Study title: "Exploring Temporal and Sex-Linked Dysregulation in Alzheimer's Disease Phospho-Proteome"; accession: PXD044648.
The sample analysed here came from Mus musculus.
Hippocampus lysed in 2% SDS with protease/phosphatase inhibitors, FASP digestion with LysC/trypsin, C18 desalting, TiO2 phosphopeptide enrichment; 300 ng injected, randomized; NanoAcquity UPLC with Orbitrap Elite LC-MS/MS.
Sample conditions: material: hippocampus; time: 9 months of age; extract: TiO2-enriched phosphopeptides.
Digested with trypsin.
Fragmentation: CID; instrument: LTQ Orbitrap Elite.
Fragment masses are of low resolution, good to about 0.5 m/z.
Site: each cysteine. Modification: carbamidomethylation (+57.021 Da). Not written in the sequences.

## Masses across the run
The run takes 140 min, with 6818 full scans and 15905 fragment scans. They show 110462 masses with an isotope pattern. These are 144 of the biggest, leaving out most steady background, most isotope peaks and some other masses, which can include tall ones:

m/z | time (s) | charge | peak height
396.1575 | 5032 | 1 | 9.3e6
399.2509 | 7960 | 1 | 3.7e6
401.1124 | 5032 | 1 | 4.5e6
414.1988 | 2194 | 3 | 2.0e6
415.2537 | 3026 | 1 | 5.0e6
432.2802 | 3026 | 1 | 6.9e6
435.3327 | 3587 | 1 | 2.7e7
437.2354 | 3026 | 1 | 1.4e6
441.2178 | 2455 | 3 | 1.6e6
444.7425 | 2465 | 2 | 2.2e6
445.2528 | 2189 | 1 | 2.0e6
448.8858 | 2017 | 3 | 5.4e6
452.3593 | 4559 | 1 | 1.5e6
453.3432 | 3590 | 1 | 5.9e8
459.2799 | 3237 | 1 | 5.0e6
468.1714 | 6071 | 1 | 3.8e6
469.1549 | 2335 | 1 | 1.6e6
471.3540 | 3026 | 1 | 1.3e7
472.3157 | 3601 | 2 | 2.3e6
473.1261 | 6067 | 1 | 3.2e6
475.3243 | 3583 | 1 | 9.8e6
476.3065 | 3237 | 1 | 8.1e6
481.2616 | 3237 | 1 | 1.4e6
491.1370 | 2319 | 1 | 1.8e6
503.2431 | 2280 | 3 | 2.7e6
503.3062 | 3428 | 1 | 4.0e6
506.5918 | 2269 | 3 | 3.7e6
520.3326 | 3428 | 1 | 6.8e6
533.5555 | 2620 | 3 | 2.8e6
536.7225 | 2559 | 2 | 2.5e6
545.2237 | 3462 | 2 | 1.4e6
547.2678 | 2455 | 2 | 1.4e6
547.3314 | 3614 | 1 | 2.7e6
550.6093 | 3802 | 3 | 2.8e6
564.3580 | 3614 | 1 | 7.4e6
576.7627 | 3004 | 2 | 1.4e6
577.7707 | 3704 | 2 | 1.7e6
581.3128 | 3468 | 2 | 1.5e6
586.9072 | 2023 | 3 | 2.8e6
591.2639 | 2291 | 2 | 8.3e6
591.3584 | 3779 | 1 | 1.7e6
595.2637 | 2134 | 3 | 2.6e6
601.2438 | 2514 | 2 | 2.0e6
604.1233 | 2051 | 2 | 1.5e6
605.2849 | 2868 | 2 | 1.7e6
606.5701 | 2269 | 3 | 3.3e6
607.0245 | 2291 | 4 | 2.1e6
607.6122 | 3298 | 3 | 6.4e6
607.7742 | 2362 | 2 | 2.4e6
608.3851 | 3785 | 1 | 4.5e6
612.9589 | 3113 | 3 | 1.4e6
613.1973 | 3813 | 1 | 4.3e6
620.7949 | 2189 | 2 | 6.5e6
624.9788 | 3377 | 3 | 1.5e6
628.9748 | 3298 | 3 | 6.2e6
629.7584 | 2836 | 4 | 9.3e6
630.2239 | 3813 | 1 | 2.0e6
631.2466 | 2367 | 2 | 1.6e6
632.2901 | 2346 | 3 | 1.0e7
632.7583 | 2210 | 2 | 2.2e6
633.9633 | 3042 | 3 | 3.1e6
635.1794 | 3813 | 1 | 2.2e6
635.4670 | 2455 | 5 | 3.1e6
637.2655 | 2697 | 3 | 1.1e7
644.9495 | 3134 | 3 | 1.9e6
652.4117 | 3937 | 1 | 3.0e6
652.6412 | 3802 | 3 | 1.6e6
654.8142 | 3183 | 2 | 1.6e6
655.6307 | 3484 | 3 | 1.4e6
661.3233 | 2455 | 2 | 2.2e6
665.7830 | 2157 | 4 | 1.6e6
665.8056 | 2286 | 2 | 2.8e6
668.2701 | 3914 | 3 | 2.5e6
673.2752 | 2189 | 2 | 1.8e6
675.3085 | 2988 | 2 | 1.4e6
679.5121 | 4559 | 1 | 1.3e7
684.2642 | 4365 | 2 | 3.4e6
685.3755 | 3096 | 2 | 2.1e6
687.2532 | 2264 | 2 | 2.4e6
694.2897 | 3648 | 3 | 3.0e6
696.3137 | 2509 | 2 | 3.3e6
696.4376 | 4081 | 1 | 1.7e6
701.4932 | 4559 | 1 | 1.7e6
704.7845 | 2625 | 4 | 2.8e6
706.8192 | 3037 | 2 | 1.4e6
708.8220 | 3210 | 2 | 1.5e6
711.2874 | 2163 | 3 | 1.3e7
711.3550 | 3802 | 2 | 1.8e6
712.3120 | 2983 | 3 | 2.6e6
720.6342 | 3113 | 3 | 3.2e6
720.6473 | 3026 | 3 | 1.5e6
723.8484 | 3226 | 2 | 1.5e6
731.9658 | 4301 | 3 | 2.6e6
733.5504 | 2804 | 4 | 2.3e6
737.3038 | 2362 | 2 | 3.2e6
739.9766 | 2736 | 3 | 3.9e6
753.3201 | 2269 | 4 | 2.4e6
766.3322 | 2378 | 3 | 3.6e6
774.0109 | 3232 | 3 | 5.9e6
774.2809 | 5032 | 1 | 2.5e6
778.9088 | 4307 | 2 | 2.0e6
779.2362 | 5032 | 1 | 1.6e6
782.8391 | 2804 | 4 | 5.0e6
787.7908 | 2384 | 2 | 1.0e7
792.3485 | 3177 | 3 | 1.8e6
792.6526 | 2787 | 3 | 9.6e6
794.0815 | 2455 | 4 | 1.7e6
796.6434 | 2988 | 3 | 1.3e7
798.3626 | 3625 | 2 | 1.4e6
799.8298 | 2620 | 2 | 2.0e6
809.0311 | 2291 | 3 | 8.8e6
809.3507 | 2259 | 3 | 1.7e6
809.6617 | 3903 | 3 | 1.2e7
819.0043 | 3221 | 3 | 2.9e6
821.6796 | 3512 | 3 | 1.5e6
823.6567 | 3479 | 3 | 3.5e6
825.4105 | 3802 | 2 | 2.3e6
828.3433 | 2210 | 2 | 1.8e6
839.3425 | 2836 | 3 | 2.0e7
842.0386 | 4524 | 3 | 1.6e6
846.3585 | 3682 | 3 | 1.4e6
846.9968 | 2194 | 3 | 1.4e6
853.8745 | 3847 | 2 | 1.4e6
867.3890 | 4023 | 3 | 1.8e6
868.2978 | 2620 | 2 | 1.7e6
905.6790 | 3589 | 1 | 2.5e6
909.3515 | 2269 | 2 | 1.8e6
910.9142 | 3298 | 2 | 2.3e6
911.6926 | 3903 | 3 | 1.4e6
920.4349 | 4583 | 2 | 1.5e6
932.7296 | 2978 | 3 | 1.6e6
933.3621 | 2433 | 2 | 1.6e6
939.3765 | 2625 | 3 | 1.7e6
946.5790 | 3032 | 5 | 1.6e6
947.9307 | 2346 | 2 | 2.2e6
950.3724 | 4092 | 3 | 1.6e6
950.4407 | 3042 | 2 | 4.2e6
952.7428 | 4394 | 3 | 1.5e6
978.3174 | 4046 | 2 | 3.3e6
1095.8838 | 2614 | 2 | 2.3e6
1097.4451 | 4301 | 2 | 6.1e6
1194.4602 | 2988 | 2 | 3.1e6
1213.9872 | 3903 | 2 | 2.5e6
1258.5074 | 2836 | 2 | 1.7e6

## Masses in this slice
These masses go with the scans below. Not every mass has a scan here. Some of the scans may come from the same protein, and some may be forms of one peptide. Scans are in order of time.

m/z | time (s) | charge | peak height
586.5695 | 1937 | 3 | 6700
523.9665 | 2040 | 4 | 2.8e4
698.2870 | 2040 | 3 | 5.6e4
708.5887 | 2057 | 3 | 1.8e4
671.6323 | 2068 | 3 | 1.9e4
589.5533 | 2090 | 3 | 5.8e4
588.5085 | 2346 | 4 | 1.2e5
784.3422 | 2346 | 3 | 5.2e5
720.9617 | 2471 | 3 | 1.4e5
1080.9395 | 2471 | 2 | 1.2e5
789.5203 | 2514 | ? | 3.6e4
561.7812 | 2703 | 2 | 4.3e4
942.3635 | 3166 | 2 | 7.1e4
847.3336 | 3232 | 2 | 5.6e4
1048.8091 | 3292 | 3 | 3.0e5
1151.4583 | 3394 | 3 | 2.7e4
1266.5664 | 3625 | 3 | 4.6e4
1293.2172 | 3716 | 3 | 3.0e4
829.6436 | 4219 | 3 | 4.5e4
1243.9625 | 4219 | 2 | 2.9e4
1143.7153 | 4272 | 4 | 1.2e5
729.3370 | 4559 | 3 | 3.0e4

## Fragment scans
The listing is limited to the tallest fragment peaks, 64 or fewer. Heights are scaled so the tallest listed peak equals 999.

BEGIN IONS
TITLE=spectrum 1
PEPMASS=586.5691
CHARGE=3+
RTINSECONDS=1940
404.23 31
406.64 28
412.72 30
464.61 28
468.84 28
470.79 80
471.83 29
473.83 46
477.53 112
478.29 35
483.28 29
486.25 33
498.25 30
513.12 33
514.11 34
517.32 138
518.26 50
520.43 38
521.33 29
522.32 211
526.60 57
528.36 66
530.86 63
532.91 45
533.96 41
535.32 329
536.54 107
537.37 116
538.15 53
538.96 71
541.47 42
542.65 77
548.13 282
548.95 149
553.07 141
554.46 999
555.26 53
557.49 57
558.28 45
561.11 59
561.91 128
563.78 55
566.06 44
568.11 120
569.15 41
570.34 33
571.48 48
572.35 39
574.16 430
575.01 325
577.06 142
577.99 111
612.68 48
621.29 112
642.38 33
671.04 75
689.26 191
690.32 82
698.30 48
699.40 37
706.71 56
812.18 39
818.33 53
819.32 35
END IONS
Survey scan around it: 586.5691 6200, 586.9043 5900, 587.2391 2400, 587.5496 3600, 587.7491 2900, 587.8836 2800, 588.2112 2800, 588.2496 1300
ID: RS[+79.9663]SSAENQEGDPGTDK
Confidence: very low, 35%
Not ruled out: RSS[+79.9663]SAENQEGDPGTDK (very low, 35%); RSSS[+79.9663]AENQEGDPGTDK (very low, 25%)
The peaks do not settle the modification site.
From: Histone-lysine N-methyltransferase NSD2 (Nsd2, Q8BVE8)
Marked peaks (top candidate):
- 517.32: y5
- 689.26: y7
- 818.33: y8
- 498.25: b4
- 535.32: b9^2+
- 486.25: b9-H3PO4^2+
- 518.26: y5 13C
- 690.32: y7 13C
- 819.32: y8 13C

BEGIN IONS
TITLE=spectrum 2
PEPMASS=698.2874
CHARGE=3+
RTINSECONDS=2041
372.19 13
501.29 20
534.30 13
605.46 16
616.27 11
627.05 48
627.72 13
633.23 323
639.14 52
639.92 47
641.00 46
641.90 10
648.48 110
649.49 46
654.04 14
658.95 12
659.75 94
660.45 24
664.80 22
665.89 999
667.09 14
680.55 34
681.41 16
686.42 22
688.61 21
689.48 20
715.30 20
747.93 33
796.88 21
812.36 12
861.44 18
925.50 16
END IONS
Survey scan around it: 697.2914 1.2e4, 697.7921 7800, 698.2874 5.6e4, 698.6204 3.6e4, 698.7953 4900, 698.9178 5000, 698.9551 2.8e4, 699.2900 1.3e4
ID: REGKEDEAS[+79.9663]T[+79.9663]DVDEKPK
Confidence: fairly high, 90%
Not ruled out: none close
From: Monocarboxylate transporter 1 (Slc16a1, P53986)
Marked peaks:
- 796.88: b13^2+
- 747.93: b13-H3PO4^2+
- 665.89: precursor-H3PO4^3+

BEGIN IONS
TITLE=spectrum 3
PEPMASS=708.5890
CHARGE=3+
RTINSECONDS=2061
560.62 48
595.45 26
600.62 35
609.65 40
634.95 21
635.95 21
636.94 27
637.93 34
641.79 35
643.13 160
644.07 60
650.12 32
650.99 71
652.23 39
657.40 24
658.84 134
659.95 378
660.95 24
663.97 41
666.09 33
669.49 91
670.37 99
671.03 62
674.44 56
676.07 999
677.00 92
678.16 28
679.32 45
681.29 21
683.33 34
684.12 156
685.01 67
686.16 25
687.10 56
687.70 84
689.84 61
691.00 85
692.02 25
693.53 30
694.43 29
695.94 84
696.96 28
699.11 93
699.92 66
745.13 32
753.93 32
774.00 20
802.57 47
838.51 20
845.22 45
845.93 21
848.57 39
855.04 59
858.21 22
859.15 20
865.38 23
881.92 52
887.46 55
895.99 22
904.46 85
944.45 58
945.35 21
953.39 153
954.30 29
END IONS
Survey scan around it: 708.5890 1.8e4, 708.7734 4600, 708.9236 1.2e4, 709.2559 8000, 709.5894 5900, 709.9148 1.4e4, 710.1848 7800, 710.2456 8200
ID: AM[+15.9949]GDEDSDESGGGS[+79.9663]PKPS[+79.9663]PK
Confidence: low, 55%
Not ruled out: AM[+15.9949]GDEDSDES[+79.9663]GGGS[+79.9663]PKPSPK (very low, 15%); AM[+15.9949]GDEDSDES[+79.9663]GGGSPKPS[+79.9663]PK (very low, 10%); AM[+15.9949]GDEDS[+79.9663]DESGGGS[+79.9663]PKPSPK (very low, 5%)
The peaks do not settle the modification site.
From: Disks large-associated protein 4 (Dlgap4, B1AZP2)
Marked peaks (top candidate):
- 953.39: y18^2+
- 904.46: y18-H3PO4^2+
- 695.94: b15-H3PO4^2+
- 676.07: precursor-H3PO4^3+

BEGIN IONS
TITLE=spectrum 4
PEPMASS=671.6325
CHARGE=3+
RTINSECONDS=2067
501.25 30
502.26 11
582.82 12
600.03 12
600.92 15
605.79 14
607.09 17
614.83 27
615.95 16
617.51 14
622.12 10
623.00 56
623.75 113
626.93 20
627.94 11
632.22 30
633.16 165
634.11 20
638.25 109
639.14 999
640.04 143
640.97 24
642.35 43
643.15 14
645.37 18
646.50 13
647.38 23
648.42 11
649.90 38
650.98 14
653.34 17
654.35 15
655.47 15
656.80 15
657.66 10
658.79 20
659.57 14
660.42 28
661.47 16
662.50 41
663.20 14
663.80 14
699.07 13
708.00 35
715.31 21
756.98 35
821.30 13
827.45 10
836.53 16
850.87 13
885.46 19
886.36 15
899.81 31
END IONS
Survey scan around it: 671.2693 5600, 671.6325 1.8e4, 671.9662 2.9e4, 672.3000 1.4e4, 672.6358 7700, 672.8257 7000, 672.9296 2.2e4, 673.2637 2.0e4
ID: REGKEDEAS[+79.9663]TDVDEKPK
Confidence: low, 60%
Not ruled out: REGKEDEAST[+79.9663]DVDEKPK (very low, 30%)
The peaks do not settle the modification site.
From: Monocarboxylate transporter 1 (Slc16a1, P53986)
Marked peaks (top candidate):
- 501.25: y4
- 756.98: b13^2+
- 708.00: b13-H3PO4^2+
- 639.14: precursor-H3PO4^3+
- 502.26: y4 13C

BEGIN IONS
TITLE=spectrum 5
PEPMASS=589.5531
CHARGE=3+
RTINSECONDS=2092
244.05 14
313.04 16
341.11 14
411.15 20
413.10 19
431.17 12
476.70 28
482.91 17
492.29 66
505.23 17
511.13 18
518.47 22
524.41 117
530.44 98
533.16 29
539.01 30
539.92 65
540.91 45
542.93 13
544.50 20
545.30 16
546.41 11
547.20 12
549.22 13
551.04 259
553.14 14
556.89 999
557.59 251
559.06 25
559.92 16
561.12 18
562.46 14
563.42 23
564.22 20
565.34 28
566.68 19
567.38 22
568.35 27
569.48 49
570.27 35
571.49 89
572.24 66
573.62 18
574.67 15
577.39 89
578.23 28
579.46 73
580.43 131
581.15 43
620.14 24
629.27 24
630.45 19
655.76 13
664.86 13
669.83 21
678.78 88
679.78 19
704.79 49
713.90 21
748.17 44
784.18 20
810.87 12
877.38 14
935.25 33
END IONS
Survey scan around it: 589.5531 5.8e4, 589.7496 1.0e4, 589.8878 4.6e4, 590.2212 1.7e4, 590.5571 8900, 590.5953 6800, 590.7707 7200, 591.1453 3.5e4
ID: no confident match

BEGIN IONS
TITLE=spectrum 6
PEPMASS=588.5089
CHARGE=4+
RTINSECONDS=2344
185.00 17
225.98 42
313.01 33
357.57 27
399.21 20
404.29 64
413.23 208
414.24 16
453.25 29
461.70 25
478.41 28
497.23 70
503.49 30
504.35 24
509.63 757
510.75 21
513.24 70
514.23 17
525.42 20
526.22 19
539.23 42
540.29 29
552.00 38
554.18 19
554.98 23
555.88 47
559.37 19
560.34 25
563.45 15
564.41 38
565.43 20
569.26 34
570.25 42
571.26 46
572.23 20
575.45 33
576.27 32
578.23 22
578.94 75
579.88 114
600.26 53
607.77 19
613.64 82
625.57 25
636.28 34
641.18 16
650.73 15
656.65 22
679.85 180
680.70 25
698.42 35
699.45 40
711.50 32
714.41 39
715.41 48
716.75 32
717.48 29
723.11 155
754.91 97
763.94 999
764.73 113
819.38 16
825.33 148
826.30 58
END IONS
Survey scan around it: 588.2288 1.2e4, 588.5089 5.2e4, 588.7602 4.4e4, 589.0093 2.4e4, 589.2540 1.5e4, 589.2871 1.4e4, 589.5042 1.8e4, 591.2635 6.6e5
ID: LAAGAESPQPASGNS[+79.9663]PSEDDRSK
Confidence: medium, 65%
Not ruled out: LAAGAESPQPASGNSPSEDDRS[+79.9663]K (very low, 25%); LAAGAESPQPASGNSPS[+79.9663]EDDRSK (very low, 5%)
The peaks do not settle the modification site.
From: Protein kinase C epsilon type (Prkce, P16054)
Marked peaks (top candidate):
- 636.28: y11^2+
- 679.85: y12^2+
- 763.94: y14^2+
- 509.63: y14^3+
- 613.64: y17^3+
- 723.11: y21^3+
- 313.01: b4
- 513.24: b6
- 600.26: b7
- 825.33: b9
- 413.23: b9^2+
- 754.91: y14-H2O^2+
- 514.23: b6 13C
- 826.30: b9 13C

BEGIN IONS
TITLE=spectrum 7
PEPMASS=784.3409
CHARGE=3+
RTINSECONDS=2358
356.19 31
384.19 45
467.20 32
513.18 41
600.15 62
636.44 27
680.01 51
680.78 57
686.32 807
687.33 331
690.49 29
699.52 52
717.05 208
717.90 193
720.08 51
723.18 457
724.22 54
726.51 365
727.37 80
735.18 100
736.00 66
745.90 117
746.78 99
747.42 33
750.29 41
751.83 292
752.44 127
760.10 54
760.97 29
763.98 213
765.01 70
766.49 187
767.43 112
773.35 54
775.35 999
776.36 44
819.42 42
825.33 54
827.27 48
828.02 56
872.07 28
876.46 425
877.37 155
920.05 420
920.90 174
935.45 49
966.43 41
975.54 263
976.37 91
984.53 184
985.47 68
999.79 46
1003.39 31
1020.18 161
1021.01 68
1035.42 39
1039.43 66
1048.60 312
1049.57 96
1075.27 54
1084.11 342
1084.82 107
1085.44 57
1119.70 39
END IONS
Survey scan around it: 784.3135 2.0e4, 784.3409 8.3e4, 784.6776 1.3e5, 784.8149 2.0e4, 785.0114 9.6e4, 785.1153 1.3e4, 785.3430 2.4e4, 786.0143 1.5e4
ID: LAAGAESPQPASGNS[+79.9663]PSEDDRSK
Confidence: medium, 75%
Not ruled out: LAAGAESPQPAS[+79.9663]GNSPSEDDRSK (very low, 15%); LAAGAESPQPASGNSPSEDDRS[+79.9663]K (very low, 5%)
The peaks do not settle the modification site.
From: Protein kinase C epsilon type (Prkce, P16054)
Marked peaks (top candidate):
- 636.44: y11^2+
- 680.01: y12^2+
- 763.98: y14^2+
- 876.46: y16^2+
- 920.05: y17^2+
- 984.53: y18^2+
- 1020.18: y19^2+
- 1048.60: y20^2+
- 1084.11: y21^2+
- 723.18: y21^3+
- 384.19: b5
- 513.18: b6
- 825.33: b9
- 935.45: y18-H3PO4^2+
- 975.54: y18-H2O^2+ or b11-H2O
- 751.83: precursor-H3PO4^3+

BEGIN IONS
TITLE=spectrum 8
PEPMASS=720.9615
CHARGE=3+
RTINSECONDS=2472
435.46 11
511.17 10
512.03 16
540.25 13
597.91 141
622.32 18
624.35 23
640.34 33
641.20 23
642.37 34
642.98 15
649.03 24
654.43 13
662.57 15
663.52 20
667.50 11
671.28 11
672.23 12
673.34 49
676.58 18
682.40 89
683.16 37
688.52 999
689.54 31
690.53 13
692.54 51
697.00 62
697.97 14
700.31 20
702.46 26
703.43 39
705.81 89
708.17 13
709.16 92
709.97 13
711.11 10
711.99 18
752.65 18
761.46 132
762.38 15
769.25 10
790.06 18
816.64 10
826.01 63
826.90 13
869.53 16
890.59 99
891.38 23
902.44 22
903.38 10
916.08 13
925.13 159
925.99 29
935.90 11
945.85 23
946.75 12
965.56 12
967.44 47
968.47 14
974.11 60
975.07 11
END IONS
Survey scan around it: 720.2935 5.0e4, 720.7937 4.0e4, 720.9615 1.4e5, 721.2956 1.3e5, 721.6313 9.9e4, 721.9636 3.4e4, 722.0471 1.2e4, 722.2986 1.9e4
ID: AAQSPQQHSSGDPTEEES[+79.9663]PV
Confidence: high, 99%
Not ruled out: none close
From: Monocarboxylate transporter 1 (Slc16a1, P53986)
Marked peaks:
- 640.34: y5
- 967.44: y8
- 902.44: y16^2+
- 945.85: y17^2+
- 597.91: b12^2+
- 697.00: b14^2+
- 761.46: b15^2+
- 826.01: b16^2+
- 890.59: b17^2+
- 925.13: b18-H3PO4^2+
- 688.52: precursor-H3PO4^3+
- 968.47: y8 13C

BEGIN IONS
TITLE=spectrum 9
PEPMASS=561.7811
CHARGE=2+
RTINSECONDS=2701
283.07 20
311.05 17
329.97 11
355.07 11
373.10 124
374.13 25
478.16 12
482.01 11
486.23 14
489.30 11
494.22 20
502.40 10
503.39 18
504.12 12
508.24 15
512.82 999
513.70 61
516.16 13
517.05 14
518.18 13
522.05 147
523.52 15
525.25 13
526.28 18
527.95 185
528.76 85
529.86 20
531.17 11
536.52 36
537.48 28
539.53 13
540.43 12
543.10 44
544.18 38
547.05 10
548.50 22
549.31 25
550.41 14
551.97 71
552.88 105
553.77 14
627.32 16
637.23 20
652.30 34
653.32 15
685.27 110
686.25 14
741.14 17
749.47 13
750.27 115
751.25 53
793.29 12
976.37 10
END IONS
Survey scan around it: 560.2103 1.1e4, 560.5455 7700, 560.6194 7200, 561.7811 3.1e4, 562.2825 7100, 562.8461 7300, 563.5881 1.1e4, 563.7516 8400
ID: RS[+79.9663]LEAIPEK
Confidence: high, 99%
Not ruled out: none close
From: Inactive phospholipase C-like protein 2 (Plcl2, Q8K394)
Marked peaks:
- 373.10: y3
- 637.23: b5
- 750.27: b6
- 549.31: b4-NH3
- 652.30: b6-H3PO4
- 512.82: precursor-H3PO4^2+
- 552.88: precursor-H2O^2+
- 374.13: y3 13C
- 653.32: b6-H3PO4 13C
- 751.25: b6 13C

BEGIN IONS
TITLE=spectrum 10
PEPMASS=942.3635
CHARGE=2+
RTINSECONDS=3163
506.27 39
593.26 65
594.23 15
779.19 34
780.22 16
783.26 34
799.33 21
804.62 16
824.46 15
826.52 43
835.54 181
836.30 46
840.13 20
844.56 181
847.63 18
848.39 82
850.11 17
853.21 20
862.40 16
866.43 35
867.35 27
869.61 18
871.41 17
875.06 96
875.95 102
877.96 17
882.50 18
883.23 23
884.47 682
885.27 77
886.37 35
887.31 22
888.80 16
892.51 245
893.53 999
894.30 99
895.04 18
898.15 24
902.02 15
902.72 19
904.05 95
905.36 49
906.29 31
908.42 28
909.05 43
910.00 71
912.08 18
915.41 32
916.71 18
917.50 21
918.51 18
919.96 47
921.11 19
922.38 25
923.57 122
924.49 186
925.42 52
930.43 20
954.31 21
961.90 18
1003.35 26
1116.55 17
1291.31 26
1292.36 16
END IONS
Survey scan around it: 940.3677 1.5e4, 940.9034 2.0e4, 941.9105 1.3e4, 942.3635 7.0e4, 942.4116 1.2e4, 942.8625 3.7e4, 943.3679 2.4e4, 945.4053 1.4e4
ID: THS[+79.9663]TSSSIGS[+79.9663]GESPFSR
Confidence: very low, 20%
Not ruled out: THSTS[+79.9663]SSIGS[+79.9663]GESPFSR (very low, 15%); T[+79.9663]HSTSSSIGS[+79.9663]GESPFSR (very low, 5%); THST[+79.9663]SSSIGS[+79.9663]GESPFSR (very low, 5%)
The peaks do not settle the modification site.
From: Protein NDRG3 (Ndrg3, Q9QYF9), if the peptide is right
Marked peaks (top candidate):
- 506.27: y4
- 593.26: y5
- 779.19: y7
- 1003.35: y9
- 1291.31: b12
- 848.39: y8-H3PO4
- 905.36: y9-H3PO4
- 783.26: b8-H3PO4
- 893.53: precursor-H3PO4^2+
- 780.22: y7 13C
- 906.29: y9-H3PO4 13C
- 1292.36: b12 13C

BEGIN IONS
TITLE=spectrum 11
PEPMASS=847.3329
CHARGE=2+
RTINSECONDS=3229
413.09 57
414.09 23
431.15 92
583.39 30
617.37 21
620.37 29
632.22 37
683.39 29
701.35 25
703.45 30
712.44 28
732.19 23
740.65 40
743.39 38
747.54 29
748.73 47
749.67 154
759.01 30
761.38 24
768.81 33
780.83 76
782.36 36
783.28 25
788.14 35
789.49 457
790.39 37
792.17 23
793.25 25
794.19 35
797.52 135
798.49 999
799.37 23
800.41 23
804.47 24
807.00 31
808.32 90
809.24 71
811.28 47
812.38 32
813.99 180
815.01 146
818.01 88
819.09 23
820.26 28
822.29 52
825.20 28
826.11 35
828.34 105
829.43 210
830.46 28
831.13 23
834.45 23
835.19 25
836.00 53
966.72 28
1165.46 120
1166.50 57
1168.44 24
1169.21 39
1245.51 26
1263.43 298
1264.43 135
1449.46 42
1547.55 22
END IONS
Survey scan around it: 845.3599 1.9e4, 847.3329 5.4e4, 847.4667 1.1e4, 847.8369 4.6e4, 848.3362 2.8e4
ID: ATEEPS[+79.9663]GTGS[+79.9663]DELIK
Confidence: medium, 80%
Not ruled out: ATEEPSGT[+79.9663]GS[+79.9663]DELIK (very low, 10%); ATEEPS[+79.9663]GT[+79.9663]GSDELIK (very low, 10%)
The peaks do not settle the modification site.
From: Caveolae-associated protein 1 (Cavin1, O54724)
Marked peaks (top candidate):
- 617.37: y5
- 1263.43: y11
- 632.22: y11^2+
- 761.38: y13^2+
- 431.15: b4
- 1547.55: b14
- 743.39: y7-H3PO4
- 1165.46: y11-H3PO4
- 1245.51: y11-H2O
- 413.09: b4-H2O
- 835.19: b8-H2O
- 1449.46: b14-H3PO4
- 798.49: precursor-H3PO4^2+
- 1264.43: y11 13C

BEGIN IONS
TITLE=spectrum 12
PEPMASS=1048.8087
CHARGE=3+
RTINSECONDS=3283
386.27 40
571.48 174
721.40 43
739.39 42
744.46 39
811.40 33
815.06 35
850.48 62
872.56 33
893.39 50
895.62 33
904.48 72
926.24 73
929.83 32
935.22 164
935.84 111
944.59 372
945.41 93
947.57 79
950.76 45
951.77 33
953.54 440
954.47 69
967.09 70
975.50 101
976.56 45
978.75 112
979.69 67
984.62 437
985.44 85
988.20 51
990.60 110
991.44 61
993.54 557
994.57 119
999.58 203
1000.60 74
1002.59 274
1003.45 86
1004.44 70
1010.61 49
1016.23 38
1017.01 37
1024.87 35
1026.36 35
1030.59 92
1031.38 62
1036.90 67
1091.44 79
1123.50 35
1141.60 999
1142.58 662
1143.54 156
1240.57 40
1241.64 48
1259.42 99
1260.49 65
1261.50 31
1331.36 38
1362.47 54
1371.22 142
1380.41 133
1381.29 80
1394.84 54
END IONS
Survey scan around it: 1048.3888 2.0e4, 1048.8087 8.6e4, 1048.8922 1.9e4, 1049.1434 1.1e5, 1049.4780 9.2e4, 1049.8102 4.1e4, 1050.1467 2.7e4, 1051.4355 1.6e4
ID: S[+79.9663]ATPATDGRAT[+79.9663]PATEESTVPATQSSALPAAK
Confidence: very low, 20%
Not ruled out: SAT[+79.9663]PATDGRAT[+79.9663]PATEESTVPATQSSALPAAK (very low, 20%); S[+79.9663]AT[+79.9663]PATDGRATPATEESTVPATQSSALPAAK (very low, 20%); SAT[+79.9663]PAT[+79.9663]DGRATPATEESTVPATQSSALPAAK (very low, 5%)
The peaks do not settle the modification site.
From: CaM kinase-like vesicle-associated protein (Camkv, Q3UHL1), if the peptide is right
Marked peaks (top candidate):
- 386.27: y4
- 744.46: y8
- 872.56: y9
- 1141.60: y12
- 571.48: y12^2+
- 1240.57: y13
- 978.75: y20^2+
- 935.84: y28^3+
- 1002.59: b19^2+
- 1380.41: b27^2+
- 1091.44: b11-H3PO4
- 1331.36: b27-H3PO4^2+
- 1371.22: b27-H2O^2+
- 993.54: y30^3+ or b19-H2O^2+
- 1259.42: b13-H3PO4 or y25-H2O^2+
- 1142.58: y12 13C

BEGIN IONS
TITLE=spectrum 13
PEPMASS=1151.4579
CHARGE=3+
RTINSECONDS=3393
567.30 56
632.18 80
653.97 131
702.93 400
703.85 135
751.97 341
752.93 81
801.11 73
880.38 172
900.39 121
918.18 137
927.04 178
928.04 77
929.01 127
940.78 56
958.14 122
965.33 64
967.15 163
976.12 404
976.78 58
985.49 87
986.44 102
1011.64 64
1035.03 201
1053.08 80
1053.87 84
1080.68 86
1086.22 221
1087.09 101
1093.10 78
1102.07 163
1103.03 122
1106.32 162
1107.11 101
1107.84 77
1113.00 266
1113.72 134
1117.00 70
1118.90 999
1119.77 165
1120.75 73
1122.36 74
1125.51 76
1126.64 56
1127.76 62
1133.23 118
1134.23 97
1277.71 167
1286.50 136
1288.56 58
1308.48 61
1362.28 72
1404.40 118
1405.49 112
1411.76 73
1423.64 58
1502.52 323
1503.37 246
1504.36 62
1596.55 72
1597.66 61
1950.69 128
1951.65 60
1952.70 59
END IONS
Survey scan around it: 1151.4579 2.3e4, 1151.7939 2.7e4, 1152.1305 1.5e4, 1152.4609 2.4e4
ID: SSTEARPGTSTAGT[+79.9663]PDGPEAPPGPDAS[+79.9663]PDAS[+79.9663]FGK
Confidence: very low, 20%
Not ruled out: SSTEARPGTS[+79.9663]TAGTPDGPEAPPGPDAS[+79.9663]PDAS[+79.9663]FGK (very low, 20%); SS[+79.9663]TEARPGTSTAGTPDGPEAPPGPDAS[+79.9663]PDAS[+79.9663]FGK (very low, 10%); SSTEARPGT[+79.9663]STAGTPDGPEAPPGPDAS[+79.9663]PDAS[+79.9663]FGK (very low, 10%)
The peaks do not settle the modification site.
From: Membrane-associated phosphatidylinositol transfer protein 1 (Pitpnm1, O35954), if the peptide is right
Marked peaks (top candidate):
- 801.11: y7
- 1308.48: y12
- 1502.52: y14
- 751.97: y14^2+
- 900.39: y17^2+
- 929.01: y18^2+
- 986.44: y19^2+
- 1035.03: y20^2+
- 1125.51: y21^2+
- 1122.36: y33^3+
- 632.18: b6
- 1596.55: b16
- 940.78: b19^2+
- 1950.69: b20
- 976.12: b20^2+
- 1404.40: y14-H3PO4
- 1286.50: b14-H3PO4
- 927.04: b20-H3PO4^2+
- 1277.71: b27-H3PO4^2+
- 1423.64: b29-H2O^2+
- 702.93: y14-H3PO4^2+ or y13^2+
- 1118.90: precursor-H3PO4^3+
- 1503.37: y14 13C
- 1597.66: b16 13C
- 1951.65: b20 13C

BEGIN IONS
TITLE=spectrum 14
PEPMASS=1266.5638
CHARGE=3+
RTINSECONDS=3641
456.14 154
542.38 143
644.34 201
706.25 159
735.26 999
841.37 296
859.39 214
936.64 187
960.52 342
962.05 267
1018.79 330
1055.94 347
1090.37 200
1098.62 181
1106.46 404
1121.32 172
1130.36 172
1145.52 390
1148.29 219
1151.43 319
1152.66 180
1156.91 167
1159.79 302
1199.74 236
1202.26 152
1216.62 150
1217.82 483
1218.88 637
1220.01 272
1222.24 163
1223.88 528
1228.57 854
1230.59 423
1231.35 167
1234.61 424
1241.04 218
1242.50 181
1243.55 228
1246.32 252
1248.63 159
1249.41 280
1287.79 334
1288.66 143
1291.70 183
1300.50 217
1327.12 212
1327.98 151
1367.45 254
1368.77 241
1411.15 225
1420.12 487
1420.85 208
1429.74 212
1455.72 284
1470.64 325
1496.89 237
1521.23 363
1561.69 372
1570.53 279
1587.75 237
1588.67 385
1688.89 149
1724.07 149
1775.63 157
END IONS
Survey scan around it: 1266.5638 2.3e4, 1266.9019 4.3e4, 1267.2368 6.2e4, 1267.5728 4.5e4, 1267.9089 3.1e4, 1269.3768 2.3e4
ID: SATPATDGSATPATDGSVTPATDGSITPATDGS[+79.9663]VTPATDR
Confidence: very low, 30%
Not ruled out: SATPATDGSATPATDGSVTPATDGSITPATDGSVT[+79.9663]PATDR (very low, 30%); SATPATDGSATPATDGSVTPATDGSIT[+79.9663]PATDGSVTPATDR (very low, 15%)
The peaks do not settle the modification site.
From: CaM kinase-like vesicle-associated protein (Camkv, Q3UHL1), if the peptide is right
Marked peaks (top candidate):
- 1098.62: y10
- 1367.45: y13
- 1055.94: y21^2+
- 1420.12: y29^2+
- 644.34: b7
- 859.39: b10
- 960.52: b11
- 1587.75: b18
- 1688.89: b19
- 1300.50: b29^2+
- 1496.89: y31-H2O^2+
- 841.37: b10-H2O
- 1106.46: y22^2+ or y23-H3PO4^2+
- 1470.64: y30^2+ or b17-H2O

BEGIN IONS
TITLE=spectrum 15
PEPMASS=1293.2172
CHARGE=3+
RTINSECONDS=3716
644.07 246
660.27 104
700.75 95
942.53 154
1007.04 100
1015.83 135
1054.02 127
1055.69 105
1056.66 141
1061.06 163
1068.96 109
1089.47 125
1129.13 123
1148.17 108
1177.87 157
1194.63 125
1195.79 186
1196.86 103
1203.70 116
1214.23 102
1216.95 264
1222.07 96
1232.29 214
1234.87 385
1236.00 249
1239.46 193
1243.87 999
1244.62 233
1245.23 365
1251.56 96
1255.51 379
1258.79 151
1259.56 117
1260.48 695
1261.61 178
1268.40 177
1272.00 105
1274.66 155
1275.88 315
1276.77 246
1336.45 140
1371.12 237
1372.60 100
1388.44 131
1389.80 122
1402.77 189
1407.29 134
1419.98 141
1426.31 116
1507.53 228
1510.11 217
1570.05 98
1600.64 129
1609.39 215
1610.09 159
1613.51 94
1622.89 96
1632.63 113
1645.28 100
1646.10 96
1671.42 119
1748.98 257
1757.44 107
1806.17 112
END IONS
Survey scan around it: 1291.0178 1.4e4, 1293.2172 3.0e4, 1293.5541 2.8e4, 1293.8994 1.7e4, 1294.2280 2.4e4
ID: no confident match

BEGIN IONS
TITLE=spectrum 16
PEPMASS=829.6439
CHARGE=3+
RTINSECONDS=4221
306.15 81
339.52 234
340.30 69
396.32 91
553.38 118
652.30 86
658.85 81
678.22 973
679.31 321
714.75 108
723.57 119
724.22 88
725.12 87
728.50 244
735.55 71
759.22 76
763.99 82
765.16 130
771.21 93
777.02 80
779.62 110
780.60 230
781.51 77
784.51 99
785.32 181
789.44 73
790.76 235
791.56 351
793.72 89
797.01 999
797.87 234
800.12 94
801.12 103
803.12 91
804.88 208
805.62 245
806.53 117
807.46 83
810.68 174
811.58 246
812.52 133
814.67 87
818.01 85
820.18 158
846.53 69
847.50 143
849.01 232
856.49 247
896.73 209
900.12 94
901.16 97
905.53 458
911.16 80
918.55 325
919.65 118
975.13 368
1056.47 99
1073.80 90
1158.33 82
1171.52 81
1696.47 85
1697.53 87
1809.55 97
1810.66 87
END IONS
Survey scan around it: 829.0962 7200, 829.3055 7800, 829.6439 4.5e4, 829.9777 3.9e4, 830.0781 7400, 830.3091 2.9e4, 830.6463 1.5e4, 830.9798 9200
ID: SNSSYLGSDEMGS[+79.9663]GDELPCDMR
Confidence: fairly high, 90%
Not ruled out: none close
From: Phosphatidylinositol 3,4,5-trisphosphate-dependent Rac exchanger 1 protein (Prex1, Q69ZK0)
Marked peaks:
- 306.15: y2
- 678.22: y5
- 791.56: y6
- 396.32: y6^2+
- 658.85: y11^2+
- 724.22: y12^2+
- 846.53: y14^2+
- 918.55: y16^2+
- 975.13: y17^2+
- 1056.47: y18^2+
- 652.30: b6
- 911.16: b9
- 1171.52: b11
- 784.51: b15^2+
- 1696.47: b16
- 849.01: b16^2+
- 1809.55: b17
- 905.53: b17^2+
- 735.55: b15-H3PO4^2+
- 800.12: b16-H3PO4^2+
- 856.49: b17-H3PO4^2+
- 797.01: precursor-H3PO4^3+
- 679.31: y5 13C
- 1697.53: b16 13C
- 1810.66: b17 13C

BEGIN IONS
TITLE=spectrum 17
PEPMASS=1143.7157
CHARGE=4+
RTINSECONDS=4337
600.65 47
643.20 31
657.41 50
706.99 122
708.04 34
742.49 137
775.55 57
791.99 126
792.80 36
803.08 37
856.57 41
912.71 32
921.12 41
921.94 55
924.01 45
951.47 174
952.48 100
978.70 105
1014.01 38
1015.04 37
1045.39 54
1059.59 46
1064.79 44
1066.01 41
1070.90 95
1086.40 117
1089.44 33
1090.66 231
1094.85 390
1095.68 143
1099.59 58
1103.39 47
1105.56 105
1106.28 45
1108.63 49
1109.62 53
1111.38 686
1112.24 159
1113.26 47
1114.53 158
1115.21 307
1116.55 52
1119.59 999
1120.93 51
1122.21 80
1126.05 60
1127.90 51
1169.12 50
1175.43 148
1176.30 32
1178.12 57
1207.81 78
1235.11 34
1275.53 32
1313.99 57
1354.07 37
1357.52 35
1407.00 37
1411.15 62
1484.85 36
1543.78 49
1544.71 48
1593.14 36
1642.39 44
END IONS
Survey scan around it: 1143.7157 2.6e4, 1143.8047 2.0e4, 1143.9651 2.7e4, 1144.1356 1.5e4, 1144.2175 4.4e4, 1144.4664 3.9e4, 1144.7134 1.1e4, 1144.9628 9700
ID: not identified

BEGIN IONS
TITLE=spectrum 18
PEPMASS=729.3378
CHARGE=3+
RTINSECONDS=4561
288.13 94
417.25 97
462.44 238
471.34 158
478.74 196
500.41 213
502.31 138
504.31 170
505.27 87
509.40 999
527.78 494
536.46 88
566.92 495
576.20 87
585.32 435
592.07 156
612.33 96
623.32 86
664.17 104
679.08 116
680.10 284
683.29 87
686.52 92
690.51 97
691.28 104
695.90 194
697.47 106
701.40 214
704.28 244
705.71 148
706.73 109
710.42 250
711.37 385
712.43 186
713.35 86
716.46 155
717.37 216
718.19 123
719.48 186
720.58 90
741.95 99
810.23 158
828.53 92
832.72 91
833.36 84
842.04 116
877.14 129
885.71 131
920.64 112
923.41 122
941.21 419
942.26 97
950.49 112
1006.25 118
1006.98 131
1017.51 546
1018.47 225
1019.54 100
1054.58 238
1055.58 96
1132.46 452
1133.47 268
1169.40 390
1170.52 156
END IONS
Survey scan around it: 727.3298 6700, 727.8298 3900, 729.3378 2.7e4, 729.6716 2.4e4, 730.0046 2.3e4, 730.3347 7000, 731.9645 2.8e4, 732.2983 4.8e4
ID: RGS[+79.9663]GDTSSLIDPDTSLSELR
Confidence: low, 50%
Not ruled out: RGSGDT[+79.9663]SSLIDPDTSLSELR (very low, 25%); RGSGDTS[+79.9663]SLIDPDTSLSELR (very low, 20%)
The peaks do not settle the modification site.
From: Leucine-rich repeat flightless-interacting protein 2 (Lrrfip2, Q91WK0)
Marked peaks (top candidate):
- 288.13: y2
- 417.25: y3
- 504.31: y4
- 704.28: y6
- 1017.51: y9
- 509.40: y9^2+
- 1132.46: y10
- 566.92: y10^2+
- 623.32: y11^2+
- 680.10: y12^2+
- 941.21: b9
- 471.34: b9^2+
- 1054.58: b10
- 527.78: b10^2+
- 1169.40: b11
- 585.32: b11^2+
- 691.28: b13^2+
- 741.95: b14^2+
- 842.04: b16^2+
- 885.71: b17^2+
- 810.23: b8-H2O
- 478.74: b10-H3PO4^2+
- 536.46: b11-H3PO4^2+
- 942.26: b9 13C
- 1018.47: y9 13C
- 1055.58: b10 13C
- 1133.47: y10 13C
- 1170.52: b11 13C

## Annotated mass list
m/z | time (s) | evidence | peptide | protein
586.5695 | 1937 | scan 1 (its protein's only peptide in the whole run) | RS[+79.9663]SSAENQEGDPGTDK (site uncertain) | Nsd2 (rests on one peptide)
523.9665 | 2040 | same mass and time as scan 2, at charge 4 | REGKEDEAS[+79.9663]T[+79.9663]DVDEKPK | Slc16a1
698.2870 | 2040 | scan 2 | REGKEDEAS[+79.9663]T[+79.9663]DVDEKPK | Slc16a1
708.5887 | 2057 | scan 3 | AM[+15.9949]GDEDSDESGGGS[+79.9663]PKPS[+79.9663]PK (site uncertain) | Dlgap4
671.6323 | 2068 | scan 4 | REGKEDEAS[+79.9663]TDVDEKPK (site uncertain) | Slc16a1
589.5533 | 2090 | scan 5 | unknown | -
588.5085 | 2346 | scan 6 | LAAGAESPQPASGNS[+79.9663]PSEDDRSK (site uncertain) | Prkce
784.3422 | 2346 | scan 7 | LAAGAESPQPASGNS[+79.9663]PSEDDRSK (site uncertain) | Prkce
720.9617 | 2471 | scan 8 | AAQSPQQHSSGDPTEEES[+79.9663]PV | Slc16a1
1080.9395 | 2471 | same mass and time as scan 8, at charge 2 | AAQSPQQHSSGDPTEEES[+79.9663]PV | Slc16a1
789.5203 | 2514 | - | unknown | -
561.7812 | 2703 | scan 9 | RS[+79.9663]LEAIPEK | Plcl2
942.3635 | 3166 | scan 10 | THS[+79.9663]TSSSIGS[+79.9663]GESPFSR (only a guess) | Ndrg3, if the peptide is right
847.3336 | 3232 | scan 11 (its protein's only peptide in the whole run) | ATEEPS[+79.9663]GTGS[+79.9663]DELIK (site uncertain) | Cavin1 (rests on one peptide)
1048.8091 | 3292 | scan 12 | S[+79.9663]ATPATDGRAT[+79.9663]PATEESTVPATQSSALPAAK (only a guess) | Camkv, if the peptide is right
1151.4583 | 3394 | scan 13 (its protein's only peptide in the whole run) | SSTEARPGTSTAGT[+79.9663]PDGPEAPPGPDAS[+79.9663]PDAS[+79.9663]FGK (only a guess) | Pitpnm1, if the peptide is right (rests on one peptide)
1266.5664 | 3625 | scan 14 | SATPATDGSATPATDGSVTPATDGSITPATDGS[+79.9663]VTPATDR (only a guess) | Camkv, if the peptide is right
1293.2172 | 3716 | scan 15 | unknown | -
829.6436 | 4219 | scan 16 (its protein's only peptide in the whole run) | SNSSYLGSDEMGS[+79.9663]GDELPCDMR | Prex1 (rests on one peptide)
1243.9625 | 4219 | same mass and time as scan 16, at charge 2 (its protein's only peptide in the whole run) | SNSSYLGSDEMGS[+79.9663]GDELPCDMR | Prex1 (rests on one peptide)
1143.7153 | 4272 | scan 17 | unknown | -
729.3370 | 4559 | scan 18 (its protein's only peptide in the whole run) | RGS[+79.9663]GDTSSLIDPDTSLSELR (site uncertain) | Lrrfip2 (rests on one peptide)

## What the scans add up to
- Scans 2, 4 and 8: 2 peptides of Monocarboxylate transporter 1 (Slc16a1, P53986). These scans cover residues 453-469 and 474-493 of its 493 residues.